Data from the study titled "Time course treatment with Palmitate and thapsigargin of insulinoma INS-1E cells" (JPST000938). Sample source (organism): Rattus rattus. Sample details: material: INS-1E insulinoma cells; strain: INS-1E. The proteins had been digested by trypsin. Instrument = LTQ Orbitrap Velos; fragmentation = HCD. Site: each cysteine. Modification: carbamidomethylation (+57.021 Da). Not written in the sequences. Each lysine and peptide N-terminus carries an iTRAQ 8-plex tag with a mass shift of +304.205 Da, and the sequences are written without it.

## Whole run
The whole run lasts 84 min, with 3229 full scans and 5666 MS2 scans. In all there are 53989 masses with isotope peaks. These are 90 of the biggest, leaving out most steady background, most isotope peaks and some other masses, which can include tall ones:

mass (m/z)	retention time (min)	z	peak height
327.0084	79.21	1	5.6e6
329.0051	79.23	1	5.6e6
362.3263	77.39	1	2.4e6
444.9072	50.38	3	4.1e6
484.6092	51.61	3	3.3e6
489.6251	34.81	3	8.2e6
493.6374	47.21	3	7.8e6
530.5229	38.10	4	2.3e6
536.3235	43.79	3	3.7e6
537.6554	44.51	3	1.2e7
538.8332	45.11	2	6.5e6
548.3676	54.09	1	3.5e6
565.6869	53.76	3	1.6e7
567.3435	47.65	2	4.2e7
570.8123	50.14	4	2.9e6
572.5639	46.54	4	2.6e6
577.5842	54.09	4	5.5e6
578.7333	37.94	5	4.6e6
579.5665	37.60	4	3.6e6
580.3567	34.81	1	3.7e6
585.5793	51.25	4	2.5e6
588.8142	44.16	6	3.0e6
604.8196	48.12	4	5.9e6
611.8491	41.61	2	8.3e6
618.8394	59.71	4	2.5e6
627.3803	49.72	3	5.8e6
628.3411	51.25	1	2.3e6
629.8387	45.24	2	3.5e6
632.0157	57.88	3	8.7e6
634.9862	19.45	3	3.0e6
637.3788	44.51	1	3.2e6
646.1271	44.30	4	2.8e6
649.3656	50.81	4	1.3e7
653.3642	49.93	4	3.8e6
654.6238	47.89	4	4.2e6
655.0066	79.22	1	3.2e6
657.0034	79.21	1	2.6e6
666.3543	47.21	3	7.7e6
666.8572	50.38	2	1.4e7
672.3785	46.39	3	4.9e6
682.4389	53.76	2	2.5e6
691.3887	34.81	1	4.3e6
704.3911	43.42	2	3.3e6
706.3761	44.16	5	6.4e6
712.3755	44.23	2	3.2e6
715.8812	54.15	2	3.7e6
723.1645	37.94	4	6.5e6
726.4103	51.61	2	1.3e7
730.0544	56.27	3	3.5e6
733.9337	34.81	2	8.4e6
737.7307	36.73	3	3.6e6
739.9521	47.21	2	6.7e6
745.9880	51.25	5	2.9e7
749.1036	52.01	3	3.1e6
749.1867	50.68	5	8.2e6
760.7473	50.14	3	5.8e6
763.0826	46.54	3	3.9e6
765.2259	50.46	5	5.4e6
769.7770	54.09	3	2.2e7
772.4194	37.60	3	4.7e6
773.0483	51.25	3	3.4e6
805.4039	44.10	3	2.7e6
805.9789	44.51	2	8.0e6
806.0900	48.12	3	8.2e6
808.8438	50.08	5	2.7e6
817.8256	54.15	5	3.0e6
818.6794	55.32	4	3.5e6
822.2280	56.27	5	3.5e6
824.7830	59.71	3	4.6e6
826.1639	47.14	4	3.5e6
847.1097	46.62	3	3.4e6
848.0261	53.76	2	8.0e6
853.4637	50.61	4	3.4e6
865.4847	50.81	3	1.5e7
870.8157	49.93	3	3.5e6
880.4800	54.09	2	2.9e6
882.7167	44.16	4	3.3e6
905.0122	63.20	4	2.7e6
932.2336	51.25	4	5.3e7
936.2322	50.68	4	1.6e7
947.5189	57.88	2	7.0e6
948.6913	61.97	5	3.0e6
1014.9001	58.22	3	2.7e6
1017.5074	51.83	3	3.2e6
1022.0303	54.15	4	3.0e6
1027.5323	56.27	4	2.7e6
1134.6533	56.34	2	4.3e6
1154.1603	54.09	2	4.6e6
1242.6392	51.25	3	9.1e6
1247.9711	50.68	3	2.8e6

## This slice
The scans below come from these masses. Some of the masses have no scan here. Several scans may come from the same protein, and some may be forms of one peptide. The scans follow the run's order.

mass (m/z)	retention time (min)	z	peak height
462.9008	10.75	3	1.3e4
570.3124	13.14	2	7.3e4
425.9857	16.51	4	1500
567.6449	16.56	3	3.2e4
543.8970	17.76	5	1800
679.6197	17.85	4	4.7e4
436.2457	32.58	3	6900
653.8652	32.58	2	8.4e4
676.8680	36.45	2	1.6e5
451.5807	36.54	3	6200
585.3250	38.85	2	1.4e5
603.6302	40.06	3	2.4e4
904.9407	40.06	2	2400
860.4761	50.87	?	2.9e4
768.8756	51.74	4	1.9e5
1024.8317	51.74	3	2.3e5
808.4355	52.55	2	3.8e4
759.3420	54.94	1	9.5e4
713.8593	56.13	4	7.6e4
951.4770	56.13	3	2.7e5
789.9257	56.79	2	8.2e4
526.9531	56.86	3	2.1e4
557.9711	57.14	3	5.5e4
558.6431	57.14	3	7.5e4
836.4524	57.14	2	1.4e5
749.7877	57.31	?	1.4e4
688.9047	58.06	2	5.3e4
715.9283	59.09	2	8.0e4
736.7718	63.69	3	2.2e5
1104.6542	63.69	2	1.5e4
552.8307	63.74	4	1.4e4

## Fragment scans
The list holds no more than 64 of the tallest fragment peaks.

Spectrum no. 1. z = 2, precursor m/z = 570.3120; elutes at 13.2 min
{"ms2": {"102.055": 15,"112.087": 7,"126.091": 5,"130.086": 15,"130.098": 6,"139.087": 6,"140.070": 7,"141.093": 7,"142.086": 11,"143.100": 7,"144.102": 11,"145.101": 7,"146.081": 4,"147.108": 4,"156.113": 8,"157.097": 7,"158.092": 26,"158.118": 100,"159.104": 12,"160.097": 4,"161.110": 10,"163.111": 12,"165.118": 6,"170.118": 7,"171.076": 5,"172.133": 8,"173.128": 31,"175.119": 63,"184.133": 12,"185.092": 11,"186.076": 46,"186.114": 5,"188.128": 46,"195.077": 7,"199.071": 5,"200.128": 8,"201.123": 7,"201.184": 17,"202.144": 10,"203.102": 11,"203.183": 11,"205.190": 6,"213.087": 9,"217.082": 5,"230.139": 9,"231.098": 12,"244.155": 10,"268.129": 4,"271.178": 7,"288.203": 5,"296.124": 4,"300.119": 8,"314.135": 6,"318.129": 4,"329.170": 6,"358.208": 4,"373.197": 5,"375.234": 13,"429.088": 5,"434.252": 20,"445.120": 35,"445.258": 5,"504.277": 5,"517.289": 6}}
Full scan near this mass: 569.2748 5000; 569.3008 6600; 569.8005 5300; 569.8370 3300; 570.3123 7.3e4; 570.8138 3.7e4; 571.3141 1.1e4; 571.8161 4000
Assignment: ETTESIR (near certain)
Source protein: DNA polymerase delta interacting protein 2 (Poldip2, A0A8I6A984, Rattus norvegicus)
Fragment matches:
175.119: y1
288.203: y2
375.234: y3
504.277: y4
434.252: b1
158.092: y1-NH3
271.178: y2-NH3
358.208: y3-NH3
517.289: b2-H2O
102.055: imm. E
112.087: imm. R-NH3

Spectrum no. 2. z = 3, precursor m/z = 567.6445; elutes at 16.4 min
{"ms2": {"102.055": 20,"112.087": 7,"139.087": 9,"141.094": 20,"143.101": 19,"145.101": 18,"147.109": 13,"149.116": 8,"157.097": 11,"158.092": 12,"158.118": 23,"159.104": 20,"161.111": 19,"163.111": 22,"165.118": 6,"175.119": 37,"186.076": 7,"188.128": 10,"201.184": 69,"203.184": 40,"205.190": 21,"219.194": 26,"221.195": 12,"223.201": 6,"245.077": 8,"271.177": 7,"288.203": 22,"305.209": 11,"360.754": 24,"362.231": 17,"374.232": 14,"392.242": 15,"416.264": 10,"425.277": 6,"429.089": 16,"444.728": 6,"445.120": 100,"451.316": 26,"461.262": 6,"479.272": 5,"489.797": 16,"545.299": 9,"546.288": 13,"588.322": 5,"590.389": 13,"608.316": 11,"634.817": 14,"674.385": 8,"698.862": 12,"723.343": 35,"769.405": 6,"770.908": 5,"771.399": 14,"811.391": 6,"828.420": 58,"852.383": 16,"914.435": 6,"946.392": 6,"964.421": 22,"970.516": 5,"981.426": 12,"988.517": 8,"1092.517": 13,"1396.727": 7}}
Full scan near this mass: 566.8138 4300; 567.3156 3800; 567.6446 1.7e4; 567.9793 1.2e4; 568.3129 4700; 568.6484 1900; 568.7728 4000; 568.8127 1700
Assignment: SSEDEELRK (near certain)
Source protein: Serine/threonine-protein phosphatase 1 regulatory subunit 10 (Ppp1r10, O55000, Rattus norvegicus)
Fragment matches:
451.316: y1
360.754: y3^2
425.277: y4^2
489.797: y5^2
392.242: b1
479.272: b2
608.316: b3
723.343: b4
852.383: b5
981.426: b6
590.389: y2-NH3
416.264: y4-H2O^2
461.262: b2-H2O
102.055: imm. E
112.087: imm. R-NH3
305.209: cleaved tag

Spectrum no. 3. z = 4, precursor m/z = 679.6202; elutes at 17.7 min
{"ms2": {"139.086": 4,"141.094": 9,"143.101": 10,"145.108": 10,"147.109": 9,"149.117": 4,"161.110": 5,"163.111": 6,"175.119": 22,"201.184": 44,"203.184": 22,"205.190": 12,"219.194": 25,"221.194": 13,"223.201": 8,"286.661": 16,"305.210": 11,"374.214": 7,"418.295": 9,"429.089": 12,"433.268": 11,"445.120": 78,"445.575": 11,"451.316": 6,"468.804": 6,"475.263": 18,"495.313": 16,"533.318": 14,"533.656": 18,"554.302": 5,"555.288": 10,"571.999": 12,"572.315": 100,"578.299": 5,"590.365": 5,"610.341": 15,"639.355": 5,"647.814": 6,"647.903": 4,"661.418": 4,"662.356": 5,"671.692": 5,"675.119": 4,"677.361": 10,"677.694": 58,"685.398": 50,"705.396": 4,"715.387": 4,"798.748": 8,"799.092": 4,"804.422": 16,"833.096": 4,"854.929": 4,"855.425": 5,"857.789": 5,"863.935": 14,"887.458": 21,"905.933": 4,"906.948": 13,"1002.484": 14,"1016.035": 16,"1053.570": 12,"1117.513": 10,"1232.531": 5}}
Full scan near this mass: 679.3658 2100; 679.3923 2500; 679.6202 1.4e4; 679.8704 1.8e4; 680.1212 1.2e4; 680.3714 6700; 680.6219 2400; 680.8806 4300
Assignment: QKAKDDDDSDIPTAQR (near certain)
Source protein: C-Jun-amino-terminal kinase-interacting protein 4 (Spag9, A0A0G2K6E8, Rattus norvegicus)
Fragment matches:
175.119: y1
374.214: y3
475.263: y4
572.315: y5
286.661: y5^2
685.398: y6
887.458: y8
1002.484: y9
1117.513: y10
1232.531: y11
433.268: b1
468.804: b3^2
495.313: b5^3
533.656: b6^3
571.999: b7^3
610.341: b8^3
639.355: b9^3
1016.035: b10^2
677.694: b10^3
715.387: b11^3
554.302: y5-H2O
555.288: y5-NH3
675.119: precursor-H2O^4
305.210: cleaved tag

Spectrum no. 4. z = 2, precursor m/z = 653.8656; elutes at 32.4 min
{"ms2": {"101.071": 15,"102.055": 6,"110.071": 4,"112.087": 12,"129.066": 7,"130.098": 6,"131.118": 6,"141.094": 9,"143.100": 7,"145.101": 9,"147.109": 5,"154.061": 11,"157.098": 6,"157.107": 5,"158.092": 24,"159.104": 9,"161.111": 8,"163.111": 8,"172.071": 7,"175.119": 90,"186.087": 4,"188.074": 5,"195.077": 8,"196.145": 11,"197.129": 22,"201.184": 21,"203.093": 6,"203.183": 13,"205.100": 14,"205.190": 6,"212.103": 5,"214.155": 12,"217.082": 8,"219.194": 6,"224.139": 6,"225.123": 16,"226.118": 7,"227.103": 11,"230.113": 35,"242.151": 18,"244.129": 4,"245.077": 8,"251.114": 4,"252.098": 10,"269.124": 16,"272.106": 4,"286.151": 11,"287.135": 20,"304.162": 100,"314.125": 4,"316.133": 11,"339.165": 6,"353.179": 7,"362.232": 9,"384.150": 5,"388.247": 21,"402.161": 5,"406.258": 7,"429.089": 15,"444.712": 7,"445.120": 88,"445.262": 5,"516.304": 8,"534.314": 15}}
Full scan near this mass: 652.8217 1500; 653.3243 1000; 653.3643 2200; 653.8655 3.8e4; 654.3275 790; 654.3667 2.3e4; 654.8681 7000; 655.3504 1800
Assignment: TQLQLDER (very likely) / TQPITSAER (long shot)
Source protein: Tricarboxylate transport protein, mitochondrial (Slc25a1, P32089, Rattus norvegicus)
Fragment matches (best match):
175.119: y1
304.162: y2
406.258: b1
534.314: b2
157.107: y1-H2O
158.092: y1-NH3
286.151: y2-H2O
287.135: y2-NH3
402.161: y3-NH3
516.304: b2-H2O
101.071: imm. Q
102.055: imm. E
112.087: imm. R-NH3

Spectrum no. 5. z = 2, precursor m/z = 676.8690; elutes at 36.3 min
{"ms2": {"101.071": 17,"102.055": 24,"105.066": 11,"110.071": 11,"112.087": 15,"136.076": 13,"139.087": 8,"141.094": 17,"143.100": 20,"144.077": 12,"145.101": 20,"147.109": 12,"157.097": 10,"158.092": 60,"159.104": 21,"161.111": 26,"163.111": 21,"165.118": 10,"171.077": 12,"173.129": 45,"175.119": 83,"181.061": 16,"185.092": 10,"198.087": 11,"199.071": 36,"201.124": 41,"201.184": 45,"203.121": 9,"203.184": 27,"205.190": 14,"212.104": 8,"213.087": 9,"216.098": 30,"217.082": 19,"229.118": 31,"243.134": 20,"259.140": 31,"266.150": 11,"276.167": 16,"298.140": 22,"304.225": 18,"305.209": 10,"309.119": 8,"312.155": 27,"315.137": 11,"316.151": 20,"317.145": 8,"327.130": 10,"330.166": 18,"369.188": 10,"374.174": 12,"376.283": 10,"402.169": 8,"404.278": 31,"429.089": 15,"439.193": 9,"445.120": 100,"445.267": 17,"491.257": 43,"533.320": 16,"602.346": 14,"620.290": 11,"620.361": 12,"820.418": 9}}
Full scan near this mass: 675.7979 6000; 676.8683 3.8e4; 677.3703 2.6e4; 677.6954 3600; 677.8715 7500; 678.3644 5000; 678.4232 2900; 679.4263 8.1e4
Assignment: VESLESQTR (near certain)
Source protein: C-Jun-amino-terminal kinase-interacting protein 4 (Spag9, A0A0G2K6E8, Rattus norvegicus)
Fragment matches:
175.119: y1
276.167: y2
491.257: y4
620.290: y5
820.418: y7
404.278: b1
533.320: b2
620.361: b3
158.092: y1-NH3
259.140: y2-NH3
602.346: b3-H2O
376.283: a1
312.155: int(ESL-H2O)
317.145: int(SQT)
330.166: int(ESL)
101.071: imm. Q
102.055: imm. E
112.087: imm. R-NH3
305.209: cleaved tag

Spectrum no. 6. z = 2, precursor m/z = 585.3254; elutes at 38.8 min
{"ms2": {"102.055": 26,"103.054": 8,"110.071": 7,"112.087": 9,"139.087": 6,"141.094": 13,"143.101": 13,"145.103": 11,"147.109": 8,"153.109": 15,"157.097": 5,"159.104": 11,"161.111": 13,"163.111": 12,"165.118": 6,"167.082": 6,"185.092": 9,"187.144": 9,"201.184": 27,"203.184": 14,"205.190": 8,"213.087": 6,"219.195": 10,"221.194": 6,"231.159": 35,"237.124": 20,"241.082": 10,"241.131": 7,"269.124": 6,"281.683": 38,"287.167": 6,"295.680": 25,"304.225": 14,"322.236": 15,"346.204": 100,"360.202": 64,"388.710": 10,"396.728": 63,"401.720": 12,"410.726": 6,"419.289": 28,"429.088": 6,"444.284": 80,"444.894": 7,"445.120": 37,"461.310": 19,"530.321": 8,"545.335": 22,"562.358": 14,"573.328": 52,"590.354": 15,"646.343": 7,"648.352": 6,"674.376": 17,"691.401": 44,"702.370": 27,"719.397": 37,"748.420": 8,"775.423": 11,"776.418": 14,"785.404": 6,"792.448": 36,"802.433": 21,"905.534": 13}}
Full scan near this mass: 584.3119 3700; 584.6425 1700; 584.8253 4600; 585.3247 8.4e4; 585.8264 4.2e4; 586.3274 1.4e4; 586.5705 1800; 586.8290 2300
Assignment: REETIFA (near certain)
Source protein: Probable ATP-dependent RNA helicase DDX23 (Ddx23, A6KC96, Rattus norvegicus)
Fragment matches:
237.124: y2
461.310: b1
590.354: b2
719.397: b3
410.726: b4^2
573.328: b2-NH3
702.370: b3-NH3
802.433: b4-H2O
401.720: b4-H2O^2
562.358: a2
691.401: a3
102.055: imm. E
112.087: imm. R-NH3

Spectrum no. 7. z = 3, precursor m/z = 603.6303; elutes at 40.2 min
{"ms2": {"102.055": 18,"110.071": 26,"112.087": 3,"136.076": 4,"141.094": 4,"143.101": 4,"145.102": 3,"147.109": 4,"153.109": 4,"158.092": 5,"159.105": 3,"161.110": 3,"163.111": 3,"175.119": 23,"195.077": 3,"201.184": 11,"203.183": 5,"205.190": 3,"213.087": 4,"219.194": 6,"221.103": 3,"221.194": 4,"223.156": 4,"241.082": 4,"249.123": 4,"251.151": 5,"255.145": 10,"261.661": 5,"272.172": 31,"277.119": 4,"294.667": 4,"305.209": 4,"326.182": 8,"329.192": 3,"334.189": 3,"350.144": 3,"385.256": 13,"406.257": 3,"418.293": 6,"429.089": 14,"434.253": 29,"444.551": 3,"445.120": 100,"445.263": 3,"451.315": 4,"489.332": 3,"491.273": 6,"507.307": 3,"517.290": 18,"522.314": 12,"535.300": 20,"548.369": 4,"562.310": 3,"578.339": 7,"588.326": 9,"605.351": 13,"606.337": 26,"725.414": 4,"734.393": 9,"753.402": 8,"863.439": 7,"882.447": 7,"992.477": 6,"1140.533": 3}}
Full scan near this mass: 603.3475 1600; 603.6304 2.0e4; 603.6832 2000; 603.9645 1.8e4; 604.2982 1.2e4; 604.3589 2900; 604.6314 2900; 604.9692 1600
Assignment: ETAFEEEM(ox)HLPR (near certain)
Source protein: Gprc5b protein (Gprc5b, B2RZ13, Rattus norvegicus)
Fragment matches:
175.119: y1
272.172: y2
385.256: y3
522.314: y4
261.661: y4^2
434.253: b1
535.300: b2
606.337: b3
753.402: b4
882.447: b5
1140.533: b7
158.092: y1-NH3
255.145: y2-NH3
605.351: y5-CH4SO
734.393: y6-CH4SO
863.439: y7-CH4SO
992.477: y8-CH4SO
517.290: b2-H2O
588.326: b3-H2O
406.257: a1
507.307: a2
578.339: a3
725.414: a4
223.156: int(HL-CO)
249.123: int(FE-CO)
251.151: int(HL)
277.119: int(FE)
102.055: imm. E
110.071: imm. H
112.087: imm. R-NH3
305.209: cleaved tag

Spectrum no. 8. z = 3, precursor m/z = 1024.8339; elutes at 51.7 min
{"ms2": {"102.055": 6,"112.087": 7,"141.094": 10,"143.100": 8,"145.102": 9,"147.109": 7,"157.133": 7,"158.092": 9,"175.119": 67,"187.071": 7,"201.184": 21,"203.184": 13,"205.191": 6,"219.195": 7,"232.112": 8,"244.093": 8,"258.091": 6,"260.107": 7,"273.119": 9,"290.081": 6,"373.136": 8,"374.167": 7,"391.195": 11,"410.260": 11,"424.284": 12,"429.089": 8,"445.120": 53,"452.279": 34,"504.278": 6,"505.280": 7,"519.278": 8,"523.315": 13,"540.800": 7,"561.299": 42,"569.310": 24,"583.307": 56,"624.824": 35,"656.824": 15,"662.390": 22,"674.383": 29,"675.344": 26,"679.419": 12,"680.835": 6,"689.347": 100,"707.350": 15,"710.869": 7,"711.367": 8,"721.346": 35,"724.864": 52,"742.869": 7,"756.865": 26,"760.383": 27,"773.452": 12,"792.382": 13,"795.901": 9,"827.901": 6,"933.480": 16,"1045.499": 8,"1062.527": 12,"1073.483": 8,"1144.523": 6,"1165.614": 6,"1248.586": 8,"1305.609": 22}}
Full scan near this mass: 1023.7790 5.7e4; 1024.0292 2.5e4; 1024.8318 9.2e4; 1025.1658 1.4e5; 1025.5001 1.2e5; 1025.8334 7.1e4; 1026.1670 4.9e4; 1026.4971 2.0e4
Assignment: FARPCTQM(ox)EAAAIGGEECVLGLTDR (near certain)
Source protein: Elongator complex protein 1 (Elp1, Q8VHU4, Rattus norvegicus)
Fragment matches:
175.119: y1
391.195: y3
504.278: y4
561.299: y5
674.383: y6
773.452: y7
933.480: y8
1062.527: y9
1248.586: y11
1305.609: y12
452.279: b1
523.315: b2
679.419: b3
519.278: b6^2
1165.614: b7
583.307: b7^2
656.824: b8^2
721.346: b9^2
756.865: b10^2
792.382: b11^2
827.901: b12^2
158.092: y1-NH3
273.119: y2-NH3
374.167: y3-NH3
1045.499: y9-NH3
662.390: b3-NH3
424.284: a1
187.071: int(GE)
232.112: int(CV-CO)
244.093: int(GGE)
258.091: int(PC)
260.107: int(CV)
290.081: int(EC)
373.136: int(GGEE)
102.055: imm. E
112.087: imm. R-NH3

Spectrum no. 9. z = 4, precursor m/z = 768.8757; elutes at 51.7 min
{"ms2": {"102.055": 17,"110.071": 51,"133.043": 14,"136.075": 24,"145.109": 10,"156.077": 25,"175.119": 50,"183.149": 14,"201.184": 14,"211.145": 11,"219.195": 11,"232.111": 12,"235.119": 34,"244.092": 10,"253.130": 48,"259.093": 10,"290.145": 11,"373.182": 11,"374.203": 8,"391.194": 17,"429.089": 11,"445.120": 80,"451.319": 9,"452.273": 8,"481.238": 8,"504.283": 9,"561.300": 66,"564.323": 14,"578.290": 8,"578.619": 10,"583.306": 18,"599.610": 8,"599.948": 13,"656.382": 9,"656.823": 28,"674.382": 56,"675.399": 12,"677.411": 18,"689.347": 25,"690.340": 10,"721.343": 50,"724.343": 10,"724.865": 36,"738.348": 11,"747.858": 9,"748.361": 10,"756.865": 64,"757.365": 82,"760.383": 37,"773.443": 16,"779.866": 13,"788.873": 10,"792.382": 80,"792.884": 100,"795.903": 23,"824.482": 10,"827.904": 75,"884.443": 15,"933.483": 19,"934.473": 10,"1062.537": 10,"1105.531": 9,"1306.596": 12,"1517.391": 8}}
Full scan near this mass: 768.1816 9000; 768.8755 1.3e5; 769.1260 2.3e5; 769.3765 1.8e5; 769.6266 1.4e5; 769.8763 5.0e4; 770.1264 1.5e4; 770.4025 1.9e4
The same neutral mass as scan 8, in a different charge state and at about the same time. The peaks in common include scan 8's y1, y3, y4, y5, y6, y7, y8 and y9.
Assignment: FARPCTQM(ox)EAAAIGGEECVLGLTDR (near certain)
Source protein: Elongator complex protein 1 (Elp1, Q8VHU4, Rattus norvegicus)
Fragment matches:
175.119: y1
290.145: y2
391.194: y3
504.283: y4
561.300: y5
674.382: y6
773.443: y7
933.483: y8
1062.537: y9
452.273: b1
583.306: b7^2
656.823: b8^2
721.343: b9^2
756.865: b10^2
792.382: b11^2
827.904: b12^2
884.443: b13^2
373.182: y3-H2O
656.382: y6-H2O
747.858: b10-H2O^2
748.361: b10-NH3^2
244.092: int(GGE)
259.093: int(EE)
102.055: imm. E
133.043: imm. C(cam)
757.365: b10^2 iso1
792.884: b11^2 iso1
934.473: y8 iso1

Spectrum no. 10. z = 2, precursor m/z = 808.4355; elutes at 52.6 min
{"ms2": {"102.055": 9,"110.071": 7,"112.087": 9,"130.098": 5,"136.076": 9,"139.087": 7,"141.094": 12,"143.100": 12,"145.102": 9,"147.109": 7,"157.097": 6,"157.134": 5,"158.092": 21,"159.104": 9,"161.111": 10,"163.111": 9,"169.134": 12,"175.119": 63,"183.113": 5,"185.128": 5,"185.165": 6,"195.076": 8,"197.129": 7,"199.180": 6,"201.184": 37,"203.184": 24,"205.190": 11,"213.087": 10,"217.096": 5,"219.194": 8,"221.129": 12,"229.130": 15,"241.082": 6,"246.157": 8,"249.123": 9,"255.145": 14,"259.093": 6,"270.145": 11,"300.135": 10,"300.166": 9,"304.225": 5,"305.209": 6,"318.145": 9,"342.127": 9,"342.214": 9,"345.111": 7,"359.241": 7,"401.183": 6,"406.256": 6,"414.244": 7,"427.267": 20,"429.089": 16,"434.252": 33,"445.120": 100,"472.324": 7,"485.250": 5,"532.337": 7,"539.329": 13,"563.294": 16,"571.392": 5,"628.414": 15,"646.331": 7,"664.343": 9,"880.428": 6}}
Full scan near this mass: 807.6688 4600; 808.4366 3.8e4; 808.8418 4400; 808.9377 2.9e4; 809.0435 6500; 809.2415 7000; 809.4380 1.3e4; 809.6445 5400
Assignment: EETFSM(ox)VILAR (near certain)
Source protein: Ribosome assembly protein METTL17, mitochondrial (Mettl17, D3Z930, Rattus norvegicus)
Fragment matches:
175.119: y1
246.157: y2
359.241: y3
472.324: y4
571.392: y5
434.252: b1
563.294: b2
664.343: b3
158.092: y1-NH3
229.130: y2-NH3
342.214: y3-NH3
646.331: b3-H2O
880.428: b5-H2O
406.256: a1
102.055: imm. E
112.087: imm. R-NH3
305.209: cleaved tag

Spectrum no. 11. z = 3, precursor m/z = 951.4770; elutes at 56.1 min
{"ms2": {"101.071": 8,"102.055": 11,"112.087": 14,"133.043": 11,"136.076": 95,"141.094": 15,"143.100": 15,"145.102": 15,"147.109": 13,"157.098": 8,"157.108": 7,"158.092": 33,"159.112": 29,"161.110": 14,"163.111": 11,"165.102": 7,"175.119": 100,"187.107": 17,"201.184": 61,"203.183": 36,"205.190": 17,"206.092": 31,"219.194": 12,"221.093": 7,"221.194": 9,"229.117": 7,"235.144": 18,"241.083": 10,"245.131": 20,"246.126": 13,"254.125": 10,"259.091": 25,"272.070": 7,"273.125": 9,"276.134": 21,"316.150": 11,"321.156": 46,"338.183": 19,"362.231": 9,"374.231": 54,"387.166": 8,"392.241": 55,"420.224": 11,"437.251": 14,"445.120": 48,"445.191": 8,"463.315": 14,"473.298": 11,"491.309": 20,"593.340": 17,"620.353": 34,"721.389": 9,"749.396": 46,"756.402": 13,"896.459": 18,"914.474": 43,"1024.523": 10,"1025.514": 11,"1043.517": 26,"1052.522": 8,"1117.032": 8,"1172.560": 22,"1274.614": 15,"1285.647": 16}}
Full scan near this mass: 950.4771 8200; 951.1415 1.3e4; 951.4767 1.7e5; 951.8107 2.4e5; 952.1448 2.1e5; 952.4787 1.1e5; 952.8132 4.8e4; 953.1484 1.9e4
Assignment: SVEEFQCLNRIEEGTYGVVYR (near certain)
Source protein: Cyclin-dependent kinase 11B (Cdk11b, P46892, Rattus norvegicus)
Fragment matches:
175.119: y1
338.183: y2
437.251: y3
593.340: y5
756.402: y6
914.474: y8
1043.517: y9
1172.560: y10
1285.647: y11
1052.522: y17^2
1117.032: y18^2
392.241: b1
491.309: b2
620.353: b3
749.396: b4
896.459: b5
1024.523: b6
157.108: y1-H2O
158.092: y1-NH3
321.156: y2-NH3
420.224: y3-NH3
1025.514: y9-H2O
473.298: b2-H2O
463.315: a2
157.098: int(GV)
221.093: int(YG)
229.117: int(VE)
241.083: int(EE-H2O)
259.091: int(EE)
276.134: int(FQ)
101.071: imm. Q
102.055: imm. E
112.087: imm. R-NH3
133.043: imm. C(cam)
136.076: imm. Y

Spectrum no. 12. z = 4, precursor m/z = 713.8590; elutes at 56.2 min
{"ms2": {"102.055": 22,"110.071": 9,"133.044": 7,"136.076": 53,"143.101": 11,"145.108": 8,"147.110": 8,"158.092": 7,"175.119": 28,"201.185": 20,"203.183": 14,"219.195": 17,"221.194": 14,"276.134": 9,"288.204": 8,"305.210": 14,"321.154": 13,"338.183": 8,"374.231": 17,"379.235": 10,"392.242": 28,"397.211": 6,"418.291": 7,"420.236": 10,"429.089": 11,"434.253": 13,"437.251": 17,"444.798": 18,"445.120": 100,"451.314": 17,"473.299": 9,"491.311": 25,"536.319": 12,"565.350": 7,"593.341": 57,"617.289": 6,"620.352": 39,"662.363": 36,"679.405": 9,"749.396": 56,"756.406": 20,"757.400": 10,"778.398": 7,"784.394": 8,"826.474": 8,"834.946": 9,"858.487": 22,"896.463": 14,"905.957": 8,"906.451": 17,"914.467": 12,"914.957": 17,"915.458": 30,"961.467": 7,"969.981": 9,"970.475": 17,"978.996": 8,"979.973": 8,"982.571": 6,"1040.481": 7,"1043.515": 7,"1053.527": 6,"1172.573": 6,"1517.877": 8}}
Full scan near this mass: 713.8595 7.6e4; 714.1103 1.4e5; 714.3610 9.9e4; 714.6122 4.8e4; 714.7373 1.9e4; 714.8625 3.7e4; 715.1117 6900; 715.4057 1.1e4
The same neutral mass as scan 11, at another charge and at about the same time. The peaks in common include that scan's y1, y2, y3, y5, y6, y8, y9 and y10.
Assignment: SVEEFQCLNRIEEGTYGVVYR (near certain)
Source protein: Cyclin-dependent kinase 11B (Cdk11b, P46892, Rattus norvegicus)
Fragment matches:
175.119: y1
338.183: y2
437.251: y3
536.319: y4
593.341: y5
756.406: y6
914.467: y8
1043.515: y9
1172.573: y10
778.398: y13^2
834.946: y14^2
914.957: y15^2
978.996: y16^2
392.242: b1
491.311: b2
620.352: b3
749.396: b4
896.463: b5
784.394: b10^2
969.981: b13^2
158.092: y1-NH3
321.154: y2-NH3
905.957: y15-H2O^2
906.451: y15-NH3^2
970.475: y16-NH3^2
473.299: b2-H2O
961.467: b13-NH3^2
276.134: int(FQ)
102.055: imm. E
133.044: imm. C(cam)
136.076: imm. Y
305.210: cleaved tag
757.400: y6 iso1
915.458: y15^2 iso1

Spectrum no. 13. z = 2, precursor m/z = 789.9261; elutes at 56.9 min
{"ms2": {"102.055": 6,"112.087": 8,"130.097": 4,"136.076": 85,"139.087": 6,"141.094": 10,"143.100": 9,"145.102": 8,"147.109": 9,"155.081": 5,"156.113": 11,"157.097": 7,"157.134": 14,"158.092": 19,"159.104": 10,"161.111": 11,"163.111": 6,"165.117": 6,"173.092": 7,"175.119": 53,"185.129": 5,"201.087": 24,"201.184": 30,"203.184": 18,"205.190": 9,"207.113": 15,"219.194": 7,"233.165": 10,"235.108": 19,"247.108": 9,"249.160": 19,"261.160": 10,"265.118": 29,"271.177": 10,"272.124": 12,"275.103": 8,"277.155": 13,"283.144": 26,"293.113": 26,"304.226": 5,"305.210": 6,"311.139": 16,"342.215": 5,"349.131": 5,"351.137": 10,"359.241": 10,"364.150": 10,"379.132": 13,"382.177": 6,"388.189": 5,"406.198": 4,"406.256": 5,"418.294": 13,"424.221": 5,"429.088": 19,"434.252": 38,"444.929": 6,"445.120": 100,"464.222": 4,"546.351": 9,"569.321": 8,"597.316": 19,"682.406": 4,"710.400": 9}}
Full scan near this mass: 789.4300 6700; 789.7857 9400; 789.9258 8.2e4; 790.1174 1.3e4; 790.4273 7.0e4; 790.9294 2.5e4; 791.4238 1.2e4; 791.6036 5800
Assignment: EYLFYAEALR (near certain)
Source protein: Sorting nexin-4 (Snx4, A0A8I6AAD8, Rattus norvegicus)
Fragment matches:
175.119: y1
359.241: y3
434.252: b1
597.316: b2
710.400: b3
158.092: y1-NH3
271.177: y2-NH3
342.215: y3-NH3
406.256: a1
569.321: a2
682.406: a3
272.124: int(AEA)
364.150: int(YAE)
382.177: int(FYA)
424.221: int(YLF)
102.055: imm. E
112.087: imm. R-NH3
136.076: imm. Y
305.210: cleaved tag

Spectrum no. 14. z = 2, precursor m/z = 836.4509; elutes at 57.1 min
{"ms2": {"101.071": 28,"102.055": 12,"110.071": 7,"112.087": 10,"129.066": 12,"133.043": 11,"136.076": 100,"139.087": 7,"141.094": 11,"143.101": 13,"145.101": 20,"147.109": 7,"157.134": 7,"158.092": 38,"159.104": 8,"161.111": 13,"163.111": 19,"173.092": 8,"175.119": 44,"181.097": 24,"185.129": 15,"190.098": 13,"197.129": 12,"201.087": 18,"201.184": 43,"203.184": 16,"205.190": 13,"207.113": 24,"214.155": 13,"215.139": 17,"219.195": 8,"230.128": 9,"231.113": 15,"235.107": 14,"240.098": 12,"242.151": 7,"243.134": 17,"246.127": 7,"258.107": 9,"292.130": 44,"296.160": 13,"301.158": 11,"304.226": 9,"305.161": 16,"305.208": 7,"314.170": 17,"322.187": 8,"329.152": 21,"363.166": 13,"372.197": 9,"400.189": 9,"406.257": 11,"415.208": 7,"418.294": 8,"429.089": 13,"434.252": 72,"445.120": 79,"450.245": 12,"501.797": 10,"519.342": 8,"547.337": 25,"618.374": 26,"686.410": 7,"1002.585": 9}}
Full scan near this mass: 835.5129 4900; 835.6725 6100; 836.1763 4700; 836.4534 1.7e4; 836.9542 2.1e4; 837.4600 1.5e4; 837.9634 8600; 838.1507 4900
Assignment: ELAYQIAEQFR (near certain)
Source protein: Probable ATP-dependent RNA helicase DDX49 (rCG_38846, A6KA65, Rattus norvegicus)
Fragment matches:
175.119: y1
322.187: y2
450.245: y3
434.252: b1
547.337: b2
618.374: b3
158.092: y1-NH3
305.161: y2-NH3
406.257: a1
519.342: a2
296.160: int(IAE-H2O)
314.170: int(IAE)
363.166: int(AYQ)
101.071: imm. Q
102.055: imm. E
112.087: imm. R-NH3
136.076: imm. Y
305.208: cleaved tag

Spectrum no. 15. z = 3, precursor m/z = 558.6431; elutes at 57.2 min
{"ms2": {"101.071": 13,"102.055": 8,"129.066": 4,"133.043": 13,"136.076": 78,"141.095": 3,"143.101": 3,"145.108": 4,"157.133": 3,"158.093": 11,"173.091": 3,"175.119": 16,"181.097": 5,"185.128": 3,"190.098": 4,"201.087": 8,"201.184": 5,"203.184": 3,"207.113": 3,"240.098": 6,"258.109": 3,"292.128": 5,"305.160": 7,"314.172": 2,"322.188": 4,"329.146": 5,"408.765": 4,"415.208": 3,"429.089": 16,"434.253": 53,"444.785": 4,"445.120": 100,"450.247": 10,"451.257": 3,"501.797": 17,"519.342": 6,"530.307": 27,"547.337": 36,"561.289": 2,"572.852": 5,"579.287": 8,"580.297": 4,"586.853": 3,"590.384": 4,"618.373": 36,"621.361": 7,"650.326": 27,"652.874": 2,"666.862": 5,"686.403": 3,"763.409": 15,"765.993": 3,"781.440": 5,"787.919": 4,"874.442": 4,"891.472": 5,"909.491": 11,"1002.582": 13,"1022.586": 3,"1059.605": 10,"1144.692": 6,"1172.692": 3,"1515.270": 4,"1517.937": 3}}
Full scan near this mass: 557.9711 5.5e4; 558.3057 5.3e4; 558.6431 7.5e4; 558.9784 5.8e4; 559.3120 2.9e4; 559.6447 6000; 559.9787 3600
Assignment: unassigned

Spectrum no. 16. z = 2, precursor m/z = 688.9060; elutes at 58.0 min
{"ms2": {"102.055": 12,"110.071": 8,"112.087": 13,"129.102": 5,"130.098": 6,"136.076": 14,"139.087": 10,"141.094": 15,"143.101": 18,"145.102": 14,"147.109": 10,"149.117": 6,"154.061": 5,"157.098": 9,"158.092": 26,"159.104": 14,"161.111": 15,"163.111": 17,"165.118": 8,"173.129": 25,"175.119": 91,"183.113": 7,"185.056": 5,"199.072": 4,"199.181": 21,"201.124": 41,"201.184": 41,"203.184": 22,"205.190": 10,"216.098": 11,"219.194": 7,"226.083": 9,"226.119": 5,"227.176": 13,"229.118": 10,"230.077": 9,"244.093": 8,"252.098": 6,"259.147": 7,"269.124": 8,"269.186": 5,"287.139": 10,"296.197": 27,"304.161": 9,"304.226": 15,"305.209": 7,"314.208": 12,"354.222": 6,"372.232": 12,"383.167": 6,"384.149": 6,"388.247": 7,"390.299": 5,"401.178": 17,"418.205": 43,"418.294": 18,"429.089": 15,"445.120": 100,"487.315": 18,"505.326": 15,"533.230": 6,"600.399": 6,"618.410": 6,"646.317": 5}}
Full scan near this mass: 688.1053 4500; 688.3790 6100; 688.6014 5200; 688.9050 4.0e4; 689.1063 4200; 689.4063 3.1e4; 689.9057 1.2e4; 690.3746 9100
Assignment: LSLLLDNER (near certain)
Source protein: Vacuolar protein sorting-associated protein 54 (Vps54, Q9JMK8, Rattus norvegicus)
Fragment matches:
175.119: y1
304.161: y2
418.205: y3
533.230: y4
646.317: y5
418.294: b1
505.326: b2
618.410: b3
158.092: y1-NH3
287.139: y2-NH3
401.178: y3-NH3
487.315: b2-H2O
600.399: b3-H2O
390.299: a1
296.197: int(SLL-H2O)
314.208: int(SLL)
102.055: imm. E
112.087: imm. R-NH3
305.209: cleaved tag

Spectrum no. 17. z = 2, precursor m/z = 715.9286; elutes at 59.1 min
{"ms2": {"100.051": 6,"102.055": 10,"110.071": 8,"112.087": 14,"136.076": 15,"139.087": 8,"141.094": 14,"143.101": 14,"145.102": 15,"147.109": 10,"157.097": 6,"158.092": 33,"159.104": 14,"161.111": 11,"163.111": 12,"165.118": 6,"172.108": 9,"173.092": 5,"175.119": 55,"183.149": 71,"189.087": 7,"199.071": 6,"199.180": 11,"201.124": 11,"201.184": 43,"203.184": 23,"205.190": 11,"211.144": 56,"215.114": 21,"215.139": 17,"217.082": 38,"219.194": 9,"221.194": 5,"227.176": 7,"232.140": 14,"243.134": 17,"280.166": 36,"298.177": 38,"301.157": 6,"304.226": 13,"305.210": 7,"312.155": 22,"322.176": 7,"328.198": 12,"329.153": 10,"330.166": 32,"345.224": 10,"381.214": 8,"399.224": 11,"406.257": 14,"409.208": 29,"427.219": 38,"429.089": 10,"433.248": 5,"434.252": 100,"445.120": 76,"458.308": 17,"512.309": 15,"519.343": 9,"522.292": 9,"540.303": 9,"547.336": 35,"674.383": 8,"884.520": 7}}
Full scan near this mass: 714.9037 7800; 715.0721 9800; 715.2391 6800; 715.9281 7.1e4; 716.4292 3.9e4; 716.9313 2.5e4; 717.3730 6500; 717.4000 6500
Assignment: ELPLSELLGR (near certain)
Source protein: Serine/threonine kinase 19 (Whr1, A0A8I5ZJ96, Rattus norvegicus)
Fragment matches:
175.119: y1
232.140: y2
345.224: y3
458.308: y4
674.383: y6
884.520: y8
434.252: b1
547.336: b2
158.092: y1-NH3
215.114: y2-NH3
328.198: y3-NH3
406.257: a1
519.343: a2
280.166: int(PLS-H2O)
298.177: int(PLS)
312.155: int(LSE-H2O)
330.166: int(LSE)
427.219: int(PLSE)
540.303: int(PLSEL)
102.055: imm. E
112.087: imm. R-NH3
305.210: cleaved tag

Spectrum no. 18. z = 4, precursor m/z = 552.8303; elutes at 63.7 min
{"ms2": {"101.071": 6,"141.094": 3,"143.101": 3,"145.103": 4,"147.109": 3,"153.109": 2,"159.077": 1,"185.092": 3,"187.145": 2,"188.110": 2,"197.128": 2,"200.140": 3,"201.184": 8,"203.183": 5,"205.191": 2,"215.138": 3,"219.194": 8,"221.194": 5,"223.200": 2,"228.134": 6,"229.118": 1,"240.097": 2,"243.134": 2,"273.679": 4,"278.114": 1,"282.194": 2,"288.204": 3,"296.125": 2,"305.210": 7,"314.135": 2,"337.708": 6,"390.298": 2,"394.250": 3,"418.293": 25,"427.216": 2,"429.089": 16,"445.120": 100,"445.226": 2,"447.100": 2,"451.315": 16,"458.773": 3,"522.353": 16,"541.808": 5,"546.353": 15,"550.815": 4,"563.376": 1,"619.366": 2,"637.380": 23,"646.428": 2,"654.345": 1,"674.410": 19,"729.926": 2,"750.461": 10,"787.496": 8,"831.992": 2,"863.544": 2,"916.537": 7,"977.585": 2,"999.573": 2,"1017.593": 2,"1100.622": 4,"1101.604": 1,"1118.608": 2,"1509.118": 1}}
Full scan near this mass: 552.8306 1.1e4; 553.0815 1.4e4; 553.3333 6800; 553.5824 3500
Assignment: IQQIETTLNILDAK (near certain)
Source protein: WASH complex subunit 3 (Washc3, D3ZKX1, Rattus norvegicus)
Fragment matches:
451.315: y1
522.353: y2
637.380: y3
750.461: y4
863.544: y5
977.585: y6
418.293: b1
546.353: b2
674.410: b3
787.496: b4
916.537: b5
1017.593: b6
619.366: y3-H2O
999.573: b6-H2O
1100.622: b7-H2O
1101.604: b7-NH3
390.298: a1
445.226: int(IETT)
101.071: imm. Q
305.210: cleaved tag

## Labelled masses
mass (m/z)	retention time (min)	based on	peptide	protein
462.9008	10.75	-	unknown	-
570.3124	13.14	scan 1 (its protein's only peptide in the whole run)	ETTESIR	Poldip2 (rests on one peptide)
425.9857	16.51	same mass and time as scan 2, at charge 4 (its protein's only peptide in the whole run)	SSEDEELRK	Ppp1r10 (rests on one peptide)
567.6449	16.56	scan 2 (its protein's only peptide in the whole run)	SSEDEELRK	Ppp1r10 (rests on one peptide)
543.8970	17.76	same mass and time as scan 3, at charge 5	QKAKDDDDSDIPTAQR	Spag9
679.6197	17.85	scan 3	QKAKDDDDSDIPTAQR	Spag9
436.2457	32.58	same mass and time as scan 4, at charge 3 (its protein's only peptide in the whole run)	TQLQLDER	Slc25a1 (rests on one peptide)
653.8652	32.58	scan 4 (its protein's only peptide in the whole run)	TQLQLDER	Slc25a1 (rests on one peptide)
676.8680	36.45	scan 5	VESLESQTR	Spag9
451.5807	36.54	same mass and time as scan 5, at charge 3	VESLESQTR	Spag9
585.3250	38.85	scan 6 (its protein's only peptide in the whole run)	REETIFA	Ddx23 (rests on one peptide)
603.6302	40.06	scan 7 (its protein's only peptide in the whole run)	ETAFEEEM(ox)HLPR	Gprc5b (rests on one peptide)
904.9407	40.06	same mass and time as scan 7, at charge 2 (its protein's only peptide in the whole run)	ETAFEEEM(ox)HLPR	Gprc5b (rests on one peptide)
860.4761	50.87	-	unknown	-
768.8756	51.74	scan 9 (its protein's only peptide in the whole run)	FARPCTQM(ox)EAAAIGGEECVLGLTDR	Elp1 (rests on one peptide)
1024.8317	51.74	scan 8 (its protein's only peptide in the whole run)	FARPCTQM(ox)EAAAIGGEECVLGLTDR	Elp1 (rests on one peptide)
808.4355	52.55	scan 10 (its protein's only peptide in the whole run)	EETFSM(ox)VILAR	Mettl17 (rests on one peptide)
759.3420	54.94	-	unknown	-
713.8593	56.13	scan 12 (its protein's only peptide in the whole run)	SVEEFQCLNRIEEGTYGVVYR	Cdk11b (rests on one peptide)
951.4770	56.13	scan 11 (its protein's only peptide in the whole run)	SVEEFQCLNRIEEGTYGVVYR	Cdk11b (rests on one peptide)
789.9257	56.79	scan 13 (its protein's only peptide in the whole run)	EYLFYAEALR	Snx4 (rests on one peptide)
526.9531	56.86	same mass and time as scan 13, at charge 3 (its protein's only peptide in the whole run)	EYLFYAEALR	Snx4 (rests on one peptide)
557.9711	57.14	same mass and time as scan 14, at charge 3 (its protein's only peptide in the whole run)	ELAYQIAEQFR	Probable ATP-dependent RNA helicase DDX49 (A6KA65) (rests on one peptide)
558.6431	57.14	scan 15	unknown	-
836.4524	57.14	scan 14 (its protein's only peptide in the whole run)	ELAYQIAEQFR	Probable ATP-dependent RNA helicase DDX49 (A6KA65) (rests on one peptide)
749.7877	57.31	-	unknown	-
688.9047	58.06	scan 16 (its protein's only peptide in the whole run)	LSLLLDNER	Vps54 (rests on one peptide)
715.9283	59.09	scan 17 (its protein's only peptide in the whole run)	ELPLSELLGR	Whr1 (rests on one peptide)
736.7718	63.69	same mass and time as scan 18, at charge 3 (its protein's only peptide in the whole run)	IQQIETTLNILDAK	Washc3 (rests on one peptide)
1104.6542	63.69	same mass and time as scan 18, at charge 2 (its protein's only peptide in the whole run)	IQQIETTLNILDAK	Washc3 (rests on one peptide)
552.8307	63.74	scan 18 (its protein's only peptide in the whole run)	IQQIETTLNILDAK	Washc3 (rests on one peptide)

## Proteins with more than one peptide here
- Scans 3 and 5: 2 peptides of C-Jun-amino-terminal kinase-interacting protein 4 (Spag9, A0A0G2K6E8, Rattus norvegicus). These scans cover residues 121-129 and 489-504 of its 1352 residues.